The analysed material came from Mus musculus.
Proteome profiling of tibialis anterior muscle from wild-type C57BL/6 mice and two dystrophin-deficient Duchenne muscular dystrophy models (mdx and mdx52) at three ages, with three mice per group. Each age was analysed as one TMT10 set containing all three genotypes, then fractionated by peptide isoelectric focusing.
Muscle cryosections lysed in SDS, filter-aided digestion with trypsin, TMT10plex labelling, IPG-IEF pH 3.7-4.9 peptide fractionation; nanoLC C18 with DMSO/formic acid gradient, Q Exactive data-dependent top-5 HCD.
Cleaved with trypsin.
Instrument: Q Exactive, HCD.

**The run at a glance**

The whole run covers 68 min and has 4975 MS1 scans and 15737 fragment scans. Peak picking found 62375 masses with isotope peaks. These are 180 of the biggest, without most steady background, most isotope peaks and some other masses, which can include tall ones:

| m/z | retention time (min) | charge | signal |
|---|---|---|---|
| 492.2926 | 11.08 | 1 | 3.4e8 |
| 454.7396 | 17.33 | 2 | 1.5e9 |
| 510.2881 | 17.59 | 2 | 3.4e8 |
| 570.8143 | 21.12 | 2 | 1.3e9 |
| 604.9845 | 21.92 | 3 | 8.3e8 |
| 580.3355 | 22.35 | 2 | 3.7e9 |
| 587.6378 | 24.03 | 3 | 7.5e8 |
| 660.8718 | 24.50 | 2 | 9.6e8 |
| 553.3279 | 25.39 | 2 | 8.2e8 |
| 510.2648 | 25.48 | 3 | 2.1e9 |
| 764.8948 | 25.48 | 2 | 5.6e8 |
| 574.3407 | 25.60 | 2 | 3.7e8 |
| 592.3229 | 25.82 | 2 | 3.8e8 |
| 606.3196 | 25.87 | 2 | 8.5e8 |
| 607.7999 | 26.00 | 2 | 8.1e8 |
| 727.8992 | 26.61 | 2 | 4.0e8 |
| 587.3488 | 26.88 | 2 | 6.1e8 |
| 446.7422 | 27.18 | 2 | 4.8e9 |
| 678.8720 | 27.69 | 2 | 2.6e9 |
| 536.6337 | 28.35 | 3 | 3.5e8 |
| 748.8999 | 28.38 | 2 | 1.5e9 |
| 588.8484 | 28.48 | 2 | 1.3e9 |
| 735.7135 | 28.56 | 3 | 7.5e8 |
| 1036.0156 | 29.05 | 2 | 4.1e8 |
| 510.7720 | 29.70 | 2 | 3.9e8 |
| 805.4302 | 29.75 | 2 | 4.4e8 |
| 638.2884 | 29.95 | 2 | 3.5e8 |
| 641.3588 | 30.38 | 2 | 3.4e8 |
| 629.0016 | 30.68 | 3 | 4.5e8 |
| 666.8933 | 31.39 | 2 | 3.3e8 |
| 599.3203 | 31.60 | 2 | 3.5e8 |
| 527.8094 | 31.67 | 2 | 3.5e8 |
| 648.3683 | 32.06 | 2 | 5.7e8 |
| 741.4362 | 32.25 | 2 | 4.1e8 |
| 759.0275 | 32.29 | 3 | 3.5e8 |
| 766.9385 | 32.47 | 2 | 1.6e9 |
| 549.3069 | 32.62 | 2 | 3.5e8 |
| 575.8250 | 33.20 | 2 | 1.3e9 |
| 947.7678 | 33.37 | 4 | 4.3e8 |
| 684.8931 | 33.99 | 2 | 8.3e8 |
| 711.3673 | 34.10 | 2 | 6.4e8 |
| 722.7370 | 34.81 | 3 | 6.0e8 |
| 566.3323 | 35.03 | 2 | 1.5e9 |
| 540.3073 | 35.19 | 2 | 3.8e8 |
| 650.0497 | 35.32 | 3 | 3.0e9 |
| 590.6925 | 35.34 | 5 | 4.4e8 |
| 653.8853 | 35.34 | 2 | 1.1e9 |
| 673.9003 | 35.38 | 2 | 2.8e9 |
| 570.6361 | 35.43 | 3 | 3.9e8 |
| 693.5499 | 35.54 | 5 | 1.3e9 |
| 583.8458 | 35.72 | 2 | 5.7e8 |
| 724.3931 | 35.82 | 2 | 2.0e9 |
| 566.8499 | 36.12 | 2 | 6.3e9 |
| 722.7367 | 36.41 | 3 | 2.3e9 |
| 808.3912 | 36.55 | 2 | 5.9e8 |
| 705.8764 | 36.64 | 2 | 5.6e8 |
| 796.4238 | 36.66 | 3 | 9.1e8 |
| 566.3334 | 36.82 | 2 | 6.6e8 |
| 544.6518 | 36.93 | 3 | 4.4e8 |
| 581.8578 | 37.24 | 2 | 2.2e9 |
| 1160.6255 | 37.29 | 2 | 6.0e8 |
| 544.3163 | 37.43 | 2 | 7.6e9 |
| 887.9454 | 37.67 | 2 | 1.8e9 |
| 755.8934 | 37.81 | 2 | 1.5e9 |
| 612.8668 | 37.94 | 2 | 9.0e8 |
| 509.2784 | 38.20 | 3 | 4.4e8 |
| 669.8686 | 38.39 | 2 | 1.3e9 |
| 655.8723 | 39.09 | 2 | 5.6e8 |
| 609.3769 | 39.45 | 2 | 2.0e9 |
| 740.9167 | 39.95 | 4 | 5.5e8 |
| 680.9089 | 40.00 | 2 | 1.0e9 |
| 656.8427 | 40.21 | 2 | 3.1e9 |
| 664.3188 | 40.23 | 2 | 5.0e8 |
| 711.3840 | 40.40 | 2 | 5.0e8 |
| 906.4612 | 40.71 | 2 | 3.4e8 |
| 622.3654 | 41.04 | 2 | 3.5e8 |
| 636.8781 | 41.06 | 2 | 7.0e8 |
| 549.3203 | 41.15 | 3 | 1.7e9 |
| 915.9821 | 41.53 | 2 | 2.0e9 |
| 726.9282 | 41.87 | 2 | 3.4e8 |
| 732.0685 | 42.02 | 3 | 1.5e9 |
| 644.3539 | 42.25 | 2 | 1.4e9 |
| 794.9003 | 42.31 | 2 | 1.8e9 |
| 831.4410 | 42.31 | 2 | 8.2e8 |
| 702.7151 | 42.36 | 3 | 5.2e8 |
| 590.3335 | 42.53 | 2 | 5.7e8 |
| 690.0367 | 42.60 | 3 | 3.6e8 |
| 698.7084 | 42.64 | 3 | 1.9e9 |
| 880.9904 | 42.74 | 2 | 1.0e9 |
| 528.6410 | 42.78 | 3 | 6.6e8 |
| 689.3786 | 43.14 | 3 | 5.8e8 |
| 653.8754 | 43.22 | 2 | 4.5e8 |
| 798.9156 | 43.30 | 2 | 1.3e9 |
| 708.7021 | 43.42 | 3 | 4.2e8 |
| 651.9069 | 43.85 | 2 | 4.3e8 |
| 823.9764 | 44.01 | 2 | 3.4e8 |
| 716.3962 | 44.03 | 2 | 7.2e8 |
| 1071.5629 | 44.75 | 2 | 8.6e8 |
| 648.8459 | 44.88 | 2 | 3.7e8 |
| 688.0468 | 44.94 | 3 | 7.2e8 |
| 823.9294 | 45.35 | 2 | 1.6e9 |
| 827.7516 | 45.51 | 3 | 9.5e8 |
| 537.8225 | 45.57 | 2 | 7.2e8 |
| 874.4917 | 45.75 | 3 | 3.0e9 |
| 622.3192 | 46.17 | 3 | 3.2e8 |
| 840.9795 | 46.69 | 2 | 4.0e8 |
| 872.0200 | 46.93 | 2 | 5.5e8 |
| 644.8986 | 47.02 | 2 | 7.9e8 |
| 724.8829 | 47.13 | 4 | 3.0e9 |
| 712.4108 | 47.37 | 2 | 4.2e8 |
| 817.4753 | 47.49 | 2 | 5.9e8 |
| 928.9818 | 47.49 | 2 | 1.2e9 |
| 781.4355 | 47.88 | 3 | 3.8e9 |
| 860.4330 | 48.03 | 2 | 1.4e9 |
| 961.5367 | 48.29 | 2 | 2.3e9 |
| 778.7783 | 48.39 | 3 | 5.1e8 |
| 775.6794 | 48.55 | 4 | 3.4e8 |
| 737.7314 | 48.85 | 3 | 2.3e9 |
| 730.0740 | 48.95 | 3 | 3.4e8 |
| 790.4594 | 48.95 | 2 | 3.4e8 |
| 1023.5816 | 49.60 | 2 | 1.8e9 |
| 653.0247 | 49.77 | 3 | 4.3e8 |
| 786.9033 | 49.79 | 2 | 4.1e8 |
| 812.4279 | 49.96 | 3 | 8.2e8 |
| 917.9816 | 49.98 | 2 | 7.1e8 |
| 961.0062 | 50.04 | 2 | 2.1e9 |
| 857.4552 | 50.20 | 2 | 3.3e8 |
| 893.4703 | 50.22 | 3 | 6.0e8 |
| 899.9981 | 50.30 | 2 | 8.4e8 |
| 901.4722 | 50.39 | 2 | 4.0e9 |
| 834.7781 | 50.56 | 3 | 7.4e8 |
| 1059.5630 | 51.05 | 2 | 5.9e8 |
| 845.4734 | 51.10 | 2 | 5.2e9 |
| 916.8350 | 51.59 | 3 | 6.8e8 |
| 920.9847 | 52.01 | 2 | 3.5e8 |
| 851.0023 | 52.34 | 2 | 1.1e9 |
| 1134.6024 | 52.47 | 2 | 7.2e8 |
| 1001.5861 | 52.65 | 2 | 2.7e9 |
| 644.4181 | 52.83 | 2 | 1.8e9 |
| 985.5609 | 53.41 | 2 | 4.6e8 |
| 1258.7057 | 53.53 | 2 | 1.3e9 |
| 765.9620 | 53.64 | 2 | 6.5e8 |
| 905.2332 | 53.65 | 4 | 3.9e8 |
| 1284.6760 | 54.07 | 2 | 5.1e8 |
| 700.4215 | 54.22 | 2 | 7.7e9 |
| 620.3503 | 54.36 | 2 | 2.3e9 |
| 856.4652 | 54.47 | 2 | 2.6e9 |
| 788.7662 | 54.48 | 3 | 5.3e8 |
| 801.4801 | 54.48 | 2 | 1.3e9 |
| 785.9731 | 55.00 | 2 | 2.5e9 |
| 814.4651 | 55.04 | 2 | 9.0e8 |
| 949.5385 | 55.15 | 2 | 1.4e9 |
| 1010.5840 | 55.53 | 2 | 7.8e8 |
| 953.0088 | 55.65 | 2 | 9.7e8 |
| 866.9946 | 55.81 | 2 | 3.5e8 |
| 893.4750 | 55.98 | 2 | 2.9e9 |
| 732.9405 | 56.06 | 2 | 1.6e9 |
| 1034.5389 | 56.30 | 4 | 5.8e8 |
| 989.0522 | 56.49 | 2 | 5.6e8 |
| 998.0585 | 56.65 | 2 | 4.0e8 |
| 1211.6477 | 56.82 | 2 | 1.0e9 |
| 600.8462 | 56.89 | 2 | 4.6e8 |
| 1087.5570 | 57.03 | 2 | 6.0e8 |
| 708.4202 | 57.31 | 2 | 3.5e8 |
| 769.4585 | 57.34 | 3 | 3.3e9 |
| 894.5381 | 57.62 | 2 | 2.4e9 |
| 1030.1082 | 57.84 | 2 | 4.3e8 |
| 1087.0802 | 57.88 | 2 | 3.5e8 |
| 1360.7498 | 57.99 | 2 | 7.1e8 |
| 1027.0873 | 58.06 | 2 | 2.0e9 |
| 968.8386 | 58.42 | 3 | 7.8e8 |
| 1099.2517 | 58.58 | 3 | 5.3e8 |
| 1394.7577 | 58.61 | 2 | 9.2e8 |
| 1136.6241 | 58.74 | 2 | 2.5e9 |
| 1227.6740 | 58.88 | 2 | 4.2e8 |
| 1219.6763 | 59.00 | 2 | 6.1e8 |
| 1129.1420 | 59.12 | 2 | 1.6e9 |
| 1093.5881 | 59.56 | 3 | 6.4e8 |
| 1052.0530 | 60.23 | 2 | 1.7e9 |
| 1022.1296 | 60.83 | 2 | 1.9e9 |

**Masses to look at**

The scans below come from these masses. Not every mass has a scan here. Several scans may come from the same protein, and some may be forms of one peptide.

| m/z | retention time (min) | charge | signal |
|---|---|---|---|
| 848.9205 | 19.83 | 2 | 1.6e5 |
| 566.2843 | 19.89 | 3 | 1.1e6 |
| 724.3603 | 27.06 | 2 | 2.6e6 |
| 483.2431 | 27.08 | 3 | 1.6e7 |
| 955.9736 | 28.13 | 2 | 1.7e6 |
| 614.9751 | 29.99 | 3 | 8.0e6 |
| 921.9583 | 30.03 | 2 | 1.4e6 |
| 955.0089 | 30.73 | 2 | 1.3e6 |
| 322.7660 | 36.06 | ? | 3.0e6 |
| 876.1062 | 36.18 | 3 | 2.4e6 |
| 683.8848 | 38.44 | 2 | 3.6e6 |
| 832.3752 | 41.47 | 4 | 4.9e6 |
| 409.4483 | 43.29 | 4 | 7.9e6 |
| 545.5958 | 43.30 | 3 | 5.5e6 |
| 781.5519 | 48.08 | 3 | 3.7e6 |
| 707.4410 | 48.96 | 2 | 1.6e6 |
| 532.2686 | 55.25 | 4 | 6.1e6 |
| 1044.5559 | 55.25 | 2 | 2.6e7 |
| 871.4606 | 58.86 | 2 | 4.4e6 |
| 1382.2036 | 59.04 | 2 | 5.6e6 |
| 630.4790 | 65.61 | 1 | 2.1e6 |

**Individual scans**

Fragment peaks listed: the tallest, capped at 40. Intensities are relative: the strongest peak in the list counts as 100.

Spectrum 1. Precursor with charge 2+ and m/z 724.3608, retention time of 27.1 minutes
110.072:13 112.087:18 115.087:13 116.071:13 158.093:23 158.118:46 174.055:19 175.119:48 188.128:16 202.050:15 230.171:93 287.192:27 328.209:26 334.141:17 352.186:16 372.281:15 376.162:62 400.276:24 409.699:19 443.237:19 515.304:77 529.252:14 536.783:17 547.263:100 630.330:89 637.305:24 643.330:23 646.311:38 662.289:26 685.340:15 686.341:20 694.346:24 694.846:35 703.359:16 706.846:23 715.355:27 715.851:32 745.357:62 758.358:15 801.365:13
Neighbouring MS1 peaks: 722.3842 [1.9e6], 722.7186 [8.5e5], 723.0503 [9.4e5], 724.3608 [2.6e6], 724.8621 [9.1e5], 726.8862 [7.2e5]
First choice: (+229.16)-GLDDDRGPW(+31.99)R, 0.90
Peak identities:
Imm-R-NH3 112.087
y1-NH3 158.093
y1 175.119
whole tag 230.171
b1 287.192
y5^2 352.186
a2 372.281
y2-NH3 376.162
b2 400.276
y6^2 409.699
b3 515.304
y4-H2O 529.252
y4 547.263
b4 630.330
b9^2 637.305
y5-NH3 686.341
y5 703.359
precursor-H2O^2 715.355
precursor-NH3^2 715.851
b5 745.357
y6-NH3 801.365

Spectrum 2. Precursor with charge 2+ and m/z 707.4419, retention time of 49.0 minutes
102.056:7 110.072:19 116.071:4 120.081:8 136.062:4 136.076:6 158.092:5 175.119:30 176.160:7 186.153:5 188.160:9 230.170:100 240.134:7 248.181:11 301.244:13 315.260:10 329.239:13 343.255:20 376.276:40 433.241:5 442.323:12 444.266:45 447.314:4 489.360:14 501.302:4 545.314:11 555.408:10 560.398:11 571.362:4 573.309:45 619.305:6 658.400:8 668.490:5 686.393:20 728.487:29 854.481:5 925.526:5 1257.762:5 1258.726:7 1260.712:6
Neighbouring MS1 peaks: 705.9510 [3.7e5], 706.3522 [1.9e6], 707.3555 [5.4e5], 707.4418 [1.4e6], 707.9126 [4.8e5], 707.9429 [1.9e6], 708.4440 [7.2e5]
First choice: (+229.16)-VDELPAALK(+229.16), 0.99
Peak identities:
Imm-E 102.056
whole tag 230.170
internal PAA 240.134
a1 301.244
b1 329.239
y1 376.276
b2 444.266
y2 489.360
a3 545.314
y3 560.398
b3 573.309
a4 658.400
b4 686.393
y5 728.487
b6 854.481
b7 925.526

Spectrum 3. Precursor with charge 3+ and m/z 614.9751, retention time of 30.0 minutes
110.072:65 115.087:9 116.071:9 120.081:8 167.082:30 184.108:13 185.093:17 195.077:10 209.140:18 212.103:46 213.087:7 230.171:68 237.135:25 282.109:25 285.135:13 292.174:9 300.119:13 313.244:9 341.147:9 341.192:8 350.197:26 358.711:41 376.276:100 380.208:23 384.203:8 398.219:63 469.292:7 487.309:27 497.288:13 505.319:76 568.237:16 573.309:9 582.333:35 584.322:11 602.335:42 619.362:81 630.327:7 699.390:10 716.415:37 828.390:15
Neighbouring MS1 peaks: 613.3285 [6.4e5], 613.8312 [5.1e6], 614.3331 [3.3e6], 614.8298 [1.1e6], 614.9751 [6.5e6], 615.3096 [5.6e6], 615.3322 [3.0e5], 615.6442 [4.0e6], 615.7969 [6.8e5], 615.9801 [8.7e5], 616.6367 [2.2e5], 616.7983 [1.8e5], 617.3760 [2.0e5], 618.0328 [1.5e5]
First choice: LFHVSEDPSDPNEK(+229.16), 0.99
Peak identities:
Imm-H 110.072
Imm-F 120.081
internal PS-H2O 167.082
internal PN-CO 184.108
internal PS 185.093
internal HV-CO 209.140
internal PN 212.103
internal DP 213.087
whole tag 230.171
internal HV 237.135
internal DPS-H2O 282.109
internal FH 285.135
internal DPS 300.119
internal PNE 341.147
y4-NH3^2 350.197
y4^2 358.711
y1 376.276
b3-H2O 380.208
internal FHV 384.203
b3 398.219
a4 469.292
y2-H2O 487.309
b4 497.288
y2 505.319
b5 584.322
y3-NH3 602.335
y3 619.362
y4-NH3 699.390
y4 716.415
b7 828.390

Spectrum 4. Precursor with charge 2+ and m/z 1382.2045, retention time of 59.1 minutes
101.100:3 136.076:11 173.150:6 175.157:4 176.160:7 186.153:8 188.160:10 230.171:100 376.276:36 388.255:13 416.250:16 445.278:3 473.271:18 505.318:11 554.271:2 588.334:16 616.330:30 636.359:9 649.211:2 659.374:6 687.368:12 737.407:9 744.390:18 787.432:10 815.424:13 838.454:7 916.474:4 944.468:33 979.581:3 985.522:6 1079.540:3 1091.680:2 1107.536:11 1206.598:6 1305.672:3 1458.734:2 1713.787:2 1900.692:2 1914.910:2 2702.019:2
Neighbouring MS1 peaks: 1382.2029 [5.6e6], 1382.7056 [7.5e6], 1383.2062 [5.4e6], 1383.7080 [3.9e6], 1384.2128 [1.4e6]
First choice: (+229.16)-WGE(+14.02)AGAEYVVESTGVFTTMEK(+229.16), 0.90
Peak identities:
Imm-Y 136.076
whole tag 230.171
y1 376.276
a1 388.255
b1 416.250
a2 445.278
b2 473.271
y2 505.318
a3 588.334
b3 616.330
y3 636.359
a4 659.374
b4 687.368
y4 737.407
b5 744.390
a6 787.432
b6 815.424
y5 838.454
a7 916.474
b7 944.468
y6 985.522
a8 1079.540
b8 1107.536
b9 1206.598
b10 1305.672
y11 1458.734

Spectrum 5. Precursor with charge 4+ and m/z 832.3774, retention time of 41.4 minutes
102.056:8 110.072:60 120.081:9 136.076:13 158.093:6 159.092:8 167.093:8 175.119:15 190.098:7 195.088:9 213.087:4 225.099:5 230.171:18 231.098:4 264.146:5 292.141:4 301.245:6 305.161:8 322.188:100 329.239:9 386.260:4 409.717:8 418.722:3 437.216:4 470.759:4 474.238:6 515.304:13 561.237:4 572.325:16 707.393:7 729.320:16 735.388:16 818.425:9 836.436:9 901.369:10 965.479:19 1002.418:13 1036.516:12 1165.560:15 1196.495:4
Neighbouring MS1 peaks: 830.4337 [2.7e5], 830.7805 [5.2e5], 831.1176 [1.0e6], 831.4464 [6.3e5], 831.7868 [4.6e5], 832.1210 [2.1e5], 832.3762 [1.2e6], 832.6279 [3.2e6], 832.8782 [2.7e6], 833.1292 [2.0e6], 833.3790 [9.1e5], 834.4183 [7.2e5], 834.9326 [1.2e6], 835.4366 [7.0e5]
First choice: (+229.16)-VGEGYTEAEPGHSGGLSSWGHTGDYEDFR, 0.99
Peak identities:
Imm-E 102.056
Imm-H 110.072
Imm-F 120.081
Imm-Y 136.076
y1-NH3 158.093
Imm-W 159.092
internal GH-CO 167.093
y1 175.119
internal GH 195.088
internal TE-H2O 213.087
internal HS 225.099
whole tag 230.171
internal TE 231.098
internal PGH 292.141
a1 301.245
y2-NH3 305.161
y2 322.188
b1 329.239
b2 386.260
y3 437.216
internal LSSW 474.238
b3 515.304
y9-H2O^2 561.237
b4 572.325
a5 707.393
y5 729.320
b5 735.388
b6-H2O 818.425
b6 836.436
y7 901.369
b7 965.479
y8 1002.418
b8 1036.516
b9 1165.560
y10 1196.495

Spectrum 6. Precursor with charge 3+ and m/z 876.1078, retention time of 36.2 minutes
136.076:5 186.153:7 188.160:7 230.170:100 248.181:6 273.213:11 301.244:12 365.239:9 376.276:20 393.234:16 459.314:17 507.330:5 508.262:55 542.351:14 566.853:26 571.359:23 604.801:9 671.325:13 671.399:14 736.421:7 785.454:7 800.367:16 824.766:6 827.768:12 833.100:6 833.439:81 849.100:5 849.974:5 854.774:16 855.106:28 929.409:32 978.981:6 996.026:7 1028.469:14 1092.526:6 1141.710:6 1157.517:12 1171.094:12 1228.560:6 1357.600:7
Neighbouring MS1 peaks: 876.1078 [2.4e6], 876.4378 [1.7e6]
First choice: (+229.16)-YDYEEVEAEGANK(+229.16)M(+15.99)M(+15.99)K(+229.16), 0.99
Peak identities:
Imm-Y 136.076
whole tag 230.170
a1 365.239
y1 376.276
b1 393.234
y2-CH4SO 459.314
b2 508.262
b3 671.325
b4 800.367
precursor-CH4SO^3 854.774
precursor-CH4SO^3 iso1 855.106
b5 929.409
b13^2 978.981
b6 1028.469
b7 1157.517
b8 1228.560
b9 1357.600

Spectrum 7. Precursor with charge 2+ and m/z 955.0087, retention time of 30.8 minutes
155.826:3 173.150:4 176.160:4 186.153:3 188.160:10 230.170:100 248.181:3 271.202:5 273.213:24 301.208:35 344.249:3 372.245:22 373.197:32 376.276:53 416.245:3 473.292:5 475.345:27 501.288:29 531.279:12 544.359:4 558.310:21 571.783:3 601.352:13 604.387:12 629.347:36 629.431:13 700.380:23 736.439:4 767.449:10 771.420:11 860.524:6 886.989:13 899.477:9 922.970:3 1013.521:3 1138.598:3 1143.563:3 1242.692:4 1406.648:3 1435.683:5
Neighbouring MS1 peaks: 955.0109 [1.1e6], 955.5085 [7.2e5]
First choice: (+229.16)-AAEGAAAQNEYEVK(+229.16), 0.99
Peak identities:
whole tag 230.170
a1 273.213
b1 301.208
a2 344.249
b2 372.245
y1 376.276
a3 473.292
y2 475.345
b3 501.288
b4 558.310
a5 601.352
y3 604.387
b5 629.347
b6 700.380
y4 767.449
b7 771.420
b8 899.477
b9 1013.521
y7 1138.598

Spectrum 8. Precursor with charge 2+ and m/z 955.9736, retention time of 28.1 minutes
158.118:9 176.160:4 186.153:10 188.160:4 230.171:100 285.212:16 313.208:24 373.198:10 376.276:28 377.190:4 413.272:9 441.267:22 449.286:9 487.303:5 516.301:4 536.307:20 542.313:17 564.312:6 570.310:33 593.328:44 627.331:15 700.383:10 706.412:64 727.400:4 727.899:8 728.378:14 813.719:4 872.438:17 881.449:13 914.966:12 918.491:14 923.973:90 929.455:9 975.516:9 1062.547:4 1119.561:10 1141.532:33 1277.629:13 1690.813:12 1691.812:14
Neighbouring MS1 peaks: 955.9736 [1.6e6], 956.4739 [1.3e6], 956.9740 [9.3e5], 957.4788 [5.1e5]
First choice: (+229.16)-M(+15.99)QEGTGSGPDIGC(+57.02)K(+229.16), 0.99
Peak identities:
whole tag 230.171
y1 376.276
b2-CH4SO 441.267
y2 536.307
b3-CH4SO 570.310
y3 593.328
b4-CH4SO 627.331
y4 706.412
b5-CH4SO 728.378
y6 918.491
precursor-CH4SO^2 923.973
b8-CH4SO 929.455
y7 975.516
y8 1062.547
y9 1119.561
b10-CH4SO 1141.532
y11 1277.629

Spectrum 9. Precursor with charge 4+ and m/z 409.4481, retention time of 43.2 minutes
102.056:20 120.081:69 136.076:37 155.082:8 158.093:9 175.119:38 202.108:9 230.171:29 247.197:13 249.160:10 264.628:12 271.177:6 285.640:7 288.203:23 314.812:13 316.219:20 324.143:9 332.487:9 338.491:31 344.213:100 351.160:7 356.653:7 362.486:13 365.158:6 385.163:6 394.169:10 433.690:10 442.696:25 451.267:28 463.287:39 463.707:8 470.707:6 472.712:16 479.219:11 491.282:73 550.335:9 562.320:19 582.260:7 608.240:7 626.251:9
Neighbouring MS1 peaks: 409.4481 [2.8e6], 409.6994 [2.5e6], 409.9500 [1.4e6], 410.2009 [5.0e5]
First choice: (+229.16)-NFAEPGSDVYLR and a calcium ion in place of two protons (+37.947 Da), position not fixed by the fragments, 0.90
Peak identities:
Imm-E 102.056
Imm-F 120.081
Imm-Y 136.076
internal PG 155.082
y1-NH3 158.093
y1 175.119
whole tag 230.171
y2-NH3 271.177
y2 288.203
a1 316.219
b1 344.213
y3 451.267
a2 463.287
y8-H2O^2 463.707
y8^2 472.712
b2 491.282
y4 550.335
b3 562.320

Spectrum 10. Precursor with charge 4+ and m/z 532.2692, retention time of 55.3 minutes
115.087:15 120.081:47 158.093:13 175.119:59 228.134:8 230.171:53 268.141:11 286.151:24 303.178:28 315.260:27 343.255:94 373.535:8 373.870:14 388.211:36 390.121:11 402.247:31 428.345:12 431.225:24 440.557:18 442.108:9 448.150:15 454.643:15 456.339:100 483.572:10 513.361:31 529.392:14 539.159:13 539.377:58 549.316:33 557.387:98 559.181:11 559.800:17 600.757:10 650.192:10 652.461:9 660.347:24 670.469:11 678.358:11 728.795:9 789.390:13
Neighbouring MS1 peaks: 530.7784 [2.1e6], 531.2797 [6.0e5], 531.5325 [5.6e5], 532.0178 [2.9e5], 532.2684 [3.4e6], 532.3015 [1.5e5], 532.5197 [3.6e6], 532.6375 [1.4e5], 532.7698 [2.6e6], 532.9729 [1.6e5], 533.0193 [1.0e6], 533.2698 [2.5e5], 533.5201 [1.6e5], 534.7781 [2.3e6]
First choice: (+229.16)-LLTLPC(+57.02)GPAEEEFVQR, carrying a potassium ion in place of a proton (+37.956 Da) at an undetermined site, 0.90
Peak identities:
Imm-F 120.081
y1-NH3 158.093
y1 175.119
internal VQ 228.134
whole tag 230.171
y2-NH3 286.151
y2 303.178
a1 315.260
b1 343.255
y3 402.247
a2 428.345
b2 456.339
a3 529.392
b3-H2O 539.377
y4 549.316
b3 557.387
b4-H2O 652.461
y5-H2O 660.347
b4 670.469
y5 678.358
y12^2 728.795
y6-H2O 789.390

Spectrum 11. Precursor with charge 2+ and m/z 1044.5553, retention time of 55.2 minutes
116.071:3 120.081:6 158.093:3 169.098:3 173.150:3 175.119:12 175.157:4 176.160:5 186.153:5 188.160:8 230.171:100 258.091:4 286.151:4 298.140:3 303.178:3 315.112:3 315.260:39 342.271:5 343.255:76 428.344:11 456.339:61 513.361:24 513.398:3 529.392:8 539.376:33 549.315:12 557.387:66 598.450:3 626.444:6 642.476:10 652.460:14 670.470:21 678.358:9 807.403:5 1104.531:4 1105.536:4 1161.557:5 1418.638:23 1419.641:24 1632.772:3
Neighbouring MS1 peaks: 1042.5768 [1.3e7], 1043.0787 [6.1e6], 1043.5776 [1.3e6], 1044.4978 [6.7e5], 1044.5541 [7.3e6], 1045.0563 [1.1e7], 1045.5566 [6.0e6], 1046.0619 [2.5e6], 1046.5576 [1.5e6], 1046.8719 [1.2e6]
Relative to scan 10, the neutral mass is about 37.95 Da lighter. The peaks in common include scan 10's b1, b2, b3, b4, y1, y2, y4 and y5.
First choice: (+229.16)-LLTLPC(+57.02)GPAEEEFVQR, 0.99
Peak identities:
Imm-F 120.081
y1-NH3 158.093
internal PA 169.098
y1 175.119
whole tag 230.171
internal PC(+57.02) 258.091
y2-NH3 286.151
internal PAE 298.140
y2 303.178
internal PC(+57.02)G 315.112
a1 315.260
b1 343.255
a2 428.344
b2 456.339
a3 529.392
b3-H2O 539.376
y4 549.315
b3 557.387
a4 642.476
b4-H2O 652.460
b4 670.470
y5 678.358
y6 807.403
y9 1104.531
y9 iso1 1105.536
y10 1161.557
y12 1418.638
y12 iso1 1419.641
y14 1632.772

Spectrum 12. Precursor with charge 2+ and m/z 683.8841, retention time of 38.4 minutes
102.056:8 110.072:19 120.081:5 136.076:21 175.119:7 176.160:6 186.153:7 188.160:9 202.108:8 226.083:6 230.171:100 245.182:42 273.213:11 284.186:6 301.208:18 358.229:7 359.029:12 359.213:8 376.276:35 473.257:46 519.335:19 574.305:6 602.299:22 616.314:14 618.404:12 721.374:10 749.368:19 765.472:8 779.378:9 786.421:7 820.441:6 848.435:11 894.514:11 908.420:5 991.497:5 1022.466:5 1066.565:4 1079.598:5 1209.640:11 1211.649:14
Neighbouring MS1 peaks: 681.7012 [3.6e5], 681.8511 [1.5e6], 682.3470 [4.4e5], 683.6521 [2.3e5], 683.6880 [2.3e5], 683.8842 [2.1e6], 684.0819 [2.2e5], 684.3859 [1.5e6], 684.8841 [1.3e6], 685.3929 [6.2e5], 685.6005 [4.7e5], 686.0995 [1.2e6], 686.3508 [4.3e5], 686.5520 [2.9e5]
First choice: (+229.16)-AGDEFVE(+14.02)K(+229.16), 0.90
Peak identities:
Imm-E 102.056
Imm-F 120.081
whole tag 230.171
a1 273.213
b1 301.208
b2 358.229
y1 376.276
b3 473.257
y2 519.335
a4 574.305
b4 602.299
y3 618.404
a5 721.374
b5 749.368
y4 765.472
a6 820.441
b6 848.435
y5 894.514
b7 991.497
y7 1066.565

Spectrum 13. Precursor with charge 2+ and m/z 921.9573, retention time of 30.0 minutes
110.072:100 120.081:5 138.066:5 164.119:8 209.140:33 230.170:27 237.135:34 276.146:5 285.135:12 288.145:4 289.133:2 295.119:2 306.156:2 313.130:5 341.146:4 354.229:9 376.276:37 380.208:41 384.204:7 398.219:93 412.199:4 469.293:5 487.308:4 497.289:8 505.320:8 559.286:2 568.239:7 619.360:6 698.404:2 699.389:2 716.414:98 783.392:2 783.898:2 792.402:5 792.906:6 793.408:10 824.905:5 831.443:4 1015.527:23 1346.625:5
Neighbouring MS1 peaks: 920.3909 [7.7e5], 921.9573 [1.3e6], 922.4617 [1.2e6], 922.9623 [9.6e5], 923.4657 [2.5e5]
Same neutral mass as scan 3, in a different charge state and at about the same time. Shared peaks include that scan's b3, b4, y1, y2, y3 and y4.
First choice: LFHVSEDPSDPNEK(+229.16), 0.99
Peak identities:
Imm-H 110.072
Imm-F 120.081
internal HV-CO 209.140
whole tag 230.170
internal HV 237.135
internal FH 285.135
internal PNE 341.146
y1 376.276
b3-H2O 380.208
internal FHV 384.204
b3 398.219
a4 469.293
y2-H2O 487.308
b4 497.289
y2 505.320
y3 619.360
y4-H2O 698.404
y4-NH3 699.389
y4 716.414
y5 831.443
y7 1015.527
y10 1346.625

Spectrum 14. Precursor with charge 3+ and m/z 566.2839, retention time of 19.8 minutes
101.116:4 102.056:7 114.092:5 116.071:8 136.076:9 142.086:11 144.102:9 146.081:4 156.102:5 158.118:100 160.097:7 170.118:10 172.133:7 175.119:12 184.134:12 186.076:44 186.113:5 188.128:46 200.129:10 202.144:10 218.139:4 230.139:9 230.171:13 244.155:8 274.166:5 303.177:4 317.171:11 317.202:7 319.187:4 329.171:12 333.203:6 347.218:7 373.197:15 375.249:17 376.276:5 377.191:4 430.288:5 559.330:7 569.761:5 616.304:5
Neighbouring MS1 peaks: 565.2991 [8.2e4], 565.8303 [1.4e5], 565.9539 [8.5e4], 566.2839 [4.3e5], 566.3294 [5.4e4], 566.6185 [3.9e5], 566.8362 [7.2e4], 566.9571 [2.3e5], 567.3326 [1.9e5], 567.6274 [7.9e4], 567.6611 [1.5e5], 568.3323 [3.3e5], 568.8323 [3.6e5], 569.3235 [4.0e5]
First choice: (+229.16)-SIEEREEEYQR, 0.90
Peak identities:
Imm-E 102.056
Imm-Y 136.076
y1 175.119
whole tag 230.171
y2 303.177
b1 317.202
b2 430.288
b3 559.330
y8^2 569.761
b8^2 616.304

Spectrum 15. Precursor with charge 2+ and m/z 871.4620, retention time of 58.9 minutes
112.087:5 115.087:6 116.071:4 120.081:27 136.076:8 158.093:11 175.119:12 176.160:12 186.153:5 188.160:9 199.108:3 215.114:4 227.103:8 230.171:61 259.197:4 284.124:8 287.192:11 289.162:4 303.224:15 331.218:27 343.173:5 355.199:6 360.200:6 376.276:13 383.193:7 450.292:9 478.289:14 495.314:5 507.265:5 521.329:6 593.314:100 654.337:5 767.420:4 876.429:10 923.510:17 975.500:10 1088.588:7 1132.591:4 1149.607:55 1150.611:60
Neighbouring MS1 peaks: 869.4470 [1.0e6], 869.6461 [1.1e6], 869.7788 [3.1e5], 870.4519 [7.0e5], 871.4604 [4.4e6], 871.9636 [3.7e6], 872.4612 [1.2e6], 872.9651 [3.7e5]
First choice: (+229.16)-TFDPEGVLFFAGGR, 0.99
Peak identities:
Imm-R-NH3 112.087
Imm-F 120.081
y1-NH3 158.093
y1 175.119
internal PE-CO 199.108
y2-NH3 215.114
internal PE 227.103
whole tag 230.171
internal PEG 284.124
y3 289.162
a1 303.224
b1 331.218
y4-NH3 343.173
y4 360.200
internal PEGV 383.193
a2 450.292
b2 478.289
y5 507.265
b3 593.314
y6 654.337
y7 767.420
b6 876.429
y9 923.510
b7 975.500
b8 1088.588
y11 1149.607
y11 iso1 1150.611

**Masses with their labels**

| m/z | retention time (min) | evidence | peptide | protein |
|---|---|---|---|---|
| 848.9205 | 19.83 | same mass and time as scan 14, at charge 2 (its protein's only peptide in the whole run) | (+229.16)-SIEEREEEYQR | Arpp21 (or a close relative) (rests on one peptide) |
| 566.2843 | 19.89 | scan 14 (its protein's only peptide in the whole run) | (+229.16)-SIEEREEEYQR | Arpp21 (or a close relative) (rests on one peptide) |
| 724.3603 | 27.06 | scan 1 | (+229.16)-GLDDDRGPW(+31.99)R | Eif3a |
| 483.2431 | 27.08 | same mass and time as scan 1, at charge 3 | (+229.16)-GLDDDRGPW(+31.99)R | Eif3a |
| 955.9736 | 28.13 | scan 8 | (+229.16)-M(+15.99)QEGTGSGPDIGC(+57.02)K(+229.16) | Igfn1 |
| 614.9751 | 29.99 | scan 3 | LFHVSEDPSDPNEK(+229.16) | Agl |
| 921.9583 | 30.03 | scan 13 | LFHVSEDPSDPNEK(+229.16) | Agl |
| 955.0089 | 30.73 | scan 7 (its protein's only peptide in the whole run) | (+229.16)-AAEGAAAQNEYEVK(+229.16) | Ddx24 (rests on one peptide) |
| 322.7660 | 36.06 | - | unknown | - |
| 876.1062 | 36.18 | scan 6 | (+229.16)-YDYEEVEAEGANK(+229.16)M(+15.99)M(+15.99)K(+229.16) | Pgm1 |
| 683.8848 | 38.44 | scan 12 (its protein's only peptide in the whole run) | (+229.16)-AGDEFVE(+14.02)K(+229.16) | Hadh (rests on one peptide) |
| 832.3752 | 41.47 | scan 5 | (+229.16)-VGEGYTEAEPGHSGGLSSWGHTGDYEDFR | Igfn1 |
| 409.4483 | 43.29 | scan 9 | (+229.16)-NFAEPGSDVYLR, carrying a calcium ion in place of two protons (+37.947 Da) at an undetermined site | Agl |
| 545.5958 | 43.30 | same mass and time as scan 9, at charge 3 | (+229.16)-NFAEPGSDVYLR with a calcium ion in place of two protons (+37.947 Da); the site is not settled | Agl |
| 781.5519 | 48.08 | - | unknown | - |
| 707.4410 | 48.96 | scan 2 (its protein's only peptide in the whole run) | (+229.16)-VDELPAALK(+229.16) | Golm2 (rests on one peptide) |
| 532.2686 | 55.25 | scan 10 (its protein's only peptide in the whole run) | (+229.16)-LLTLPC(+57.02)GPAEEEFVQR plus a potassium ion in place of a proton (+37.956 Da), site not determined | Mrps9 (rests on one peptide) |
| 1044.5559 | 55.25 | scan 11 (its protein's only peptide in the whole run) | (+229.16)-LLTLPC(+57.02)GPAEEEFVQR | Mrps9 (rests on one peptide) |
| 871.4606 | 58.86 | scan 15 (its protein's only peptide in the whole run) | (+229.16)-TFDPEGVLFFAGGR | Gas6 (rests on one peptide) |
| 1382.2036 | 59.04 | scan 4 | (+229.16)-WGE(+14.02)AGAEYVVESTGVFTTMEK(+229.16) | Gapdh |
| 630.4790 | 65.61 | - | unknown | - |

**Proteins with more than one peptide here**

- Scans 3, 9 and 13: 2 peptides of Glycogen debranching enzyme (Agl, F8VPN4). These scans cover residues 470-481 and 1338-1351 of its 1532 residues.
- Scans 5 and 8: 2 peptides of Immunoglobulin-like and fibronectin type III domain-containing protein 1 (Igfn1, Q3KNY0). These scans cover residues 1116-1129 and 1239-1267 of its 2849 residues.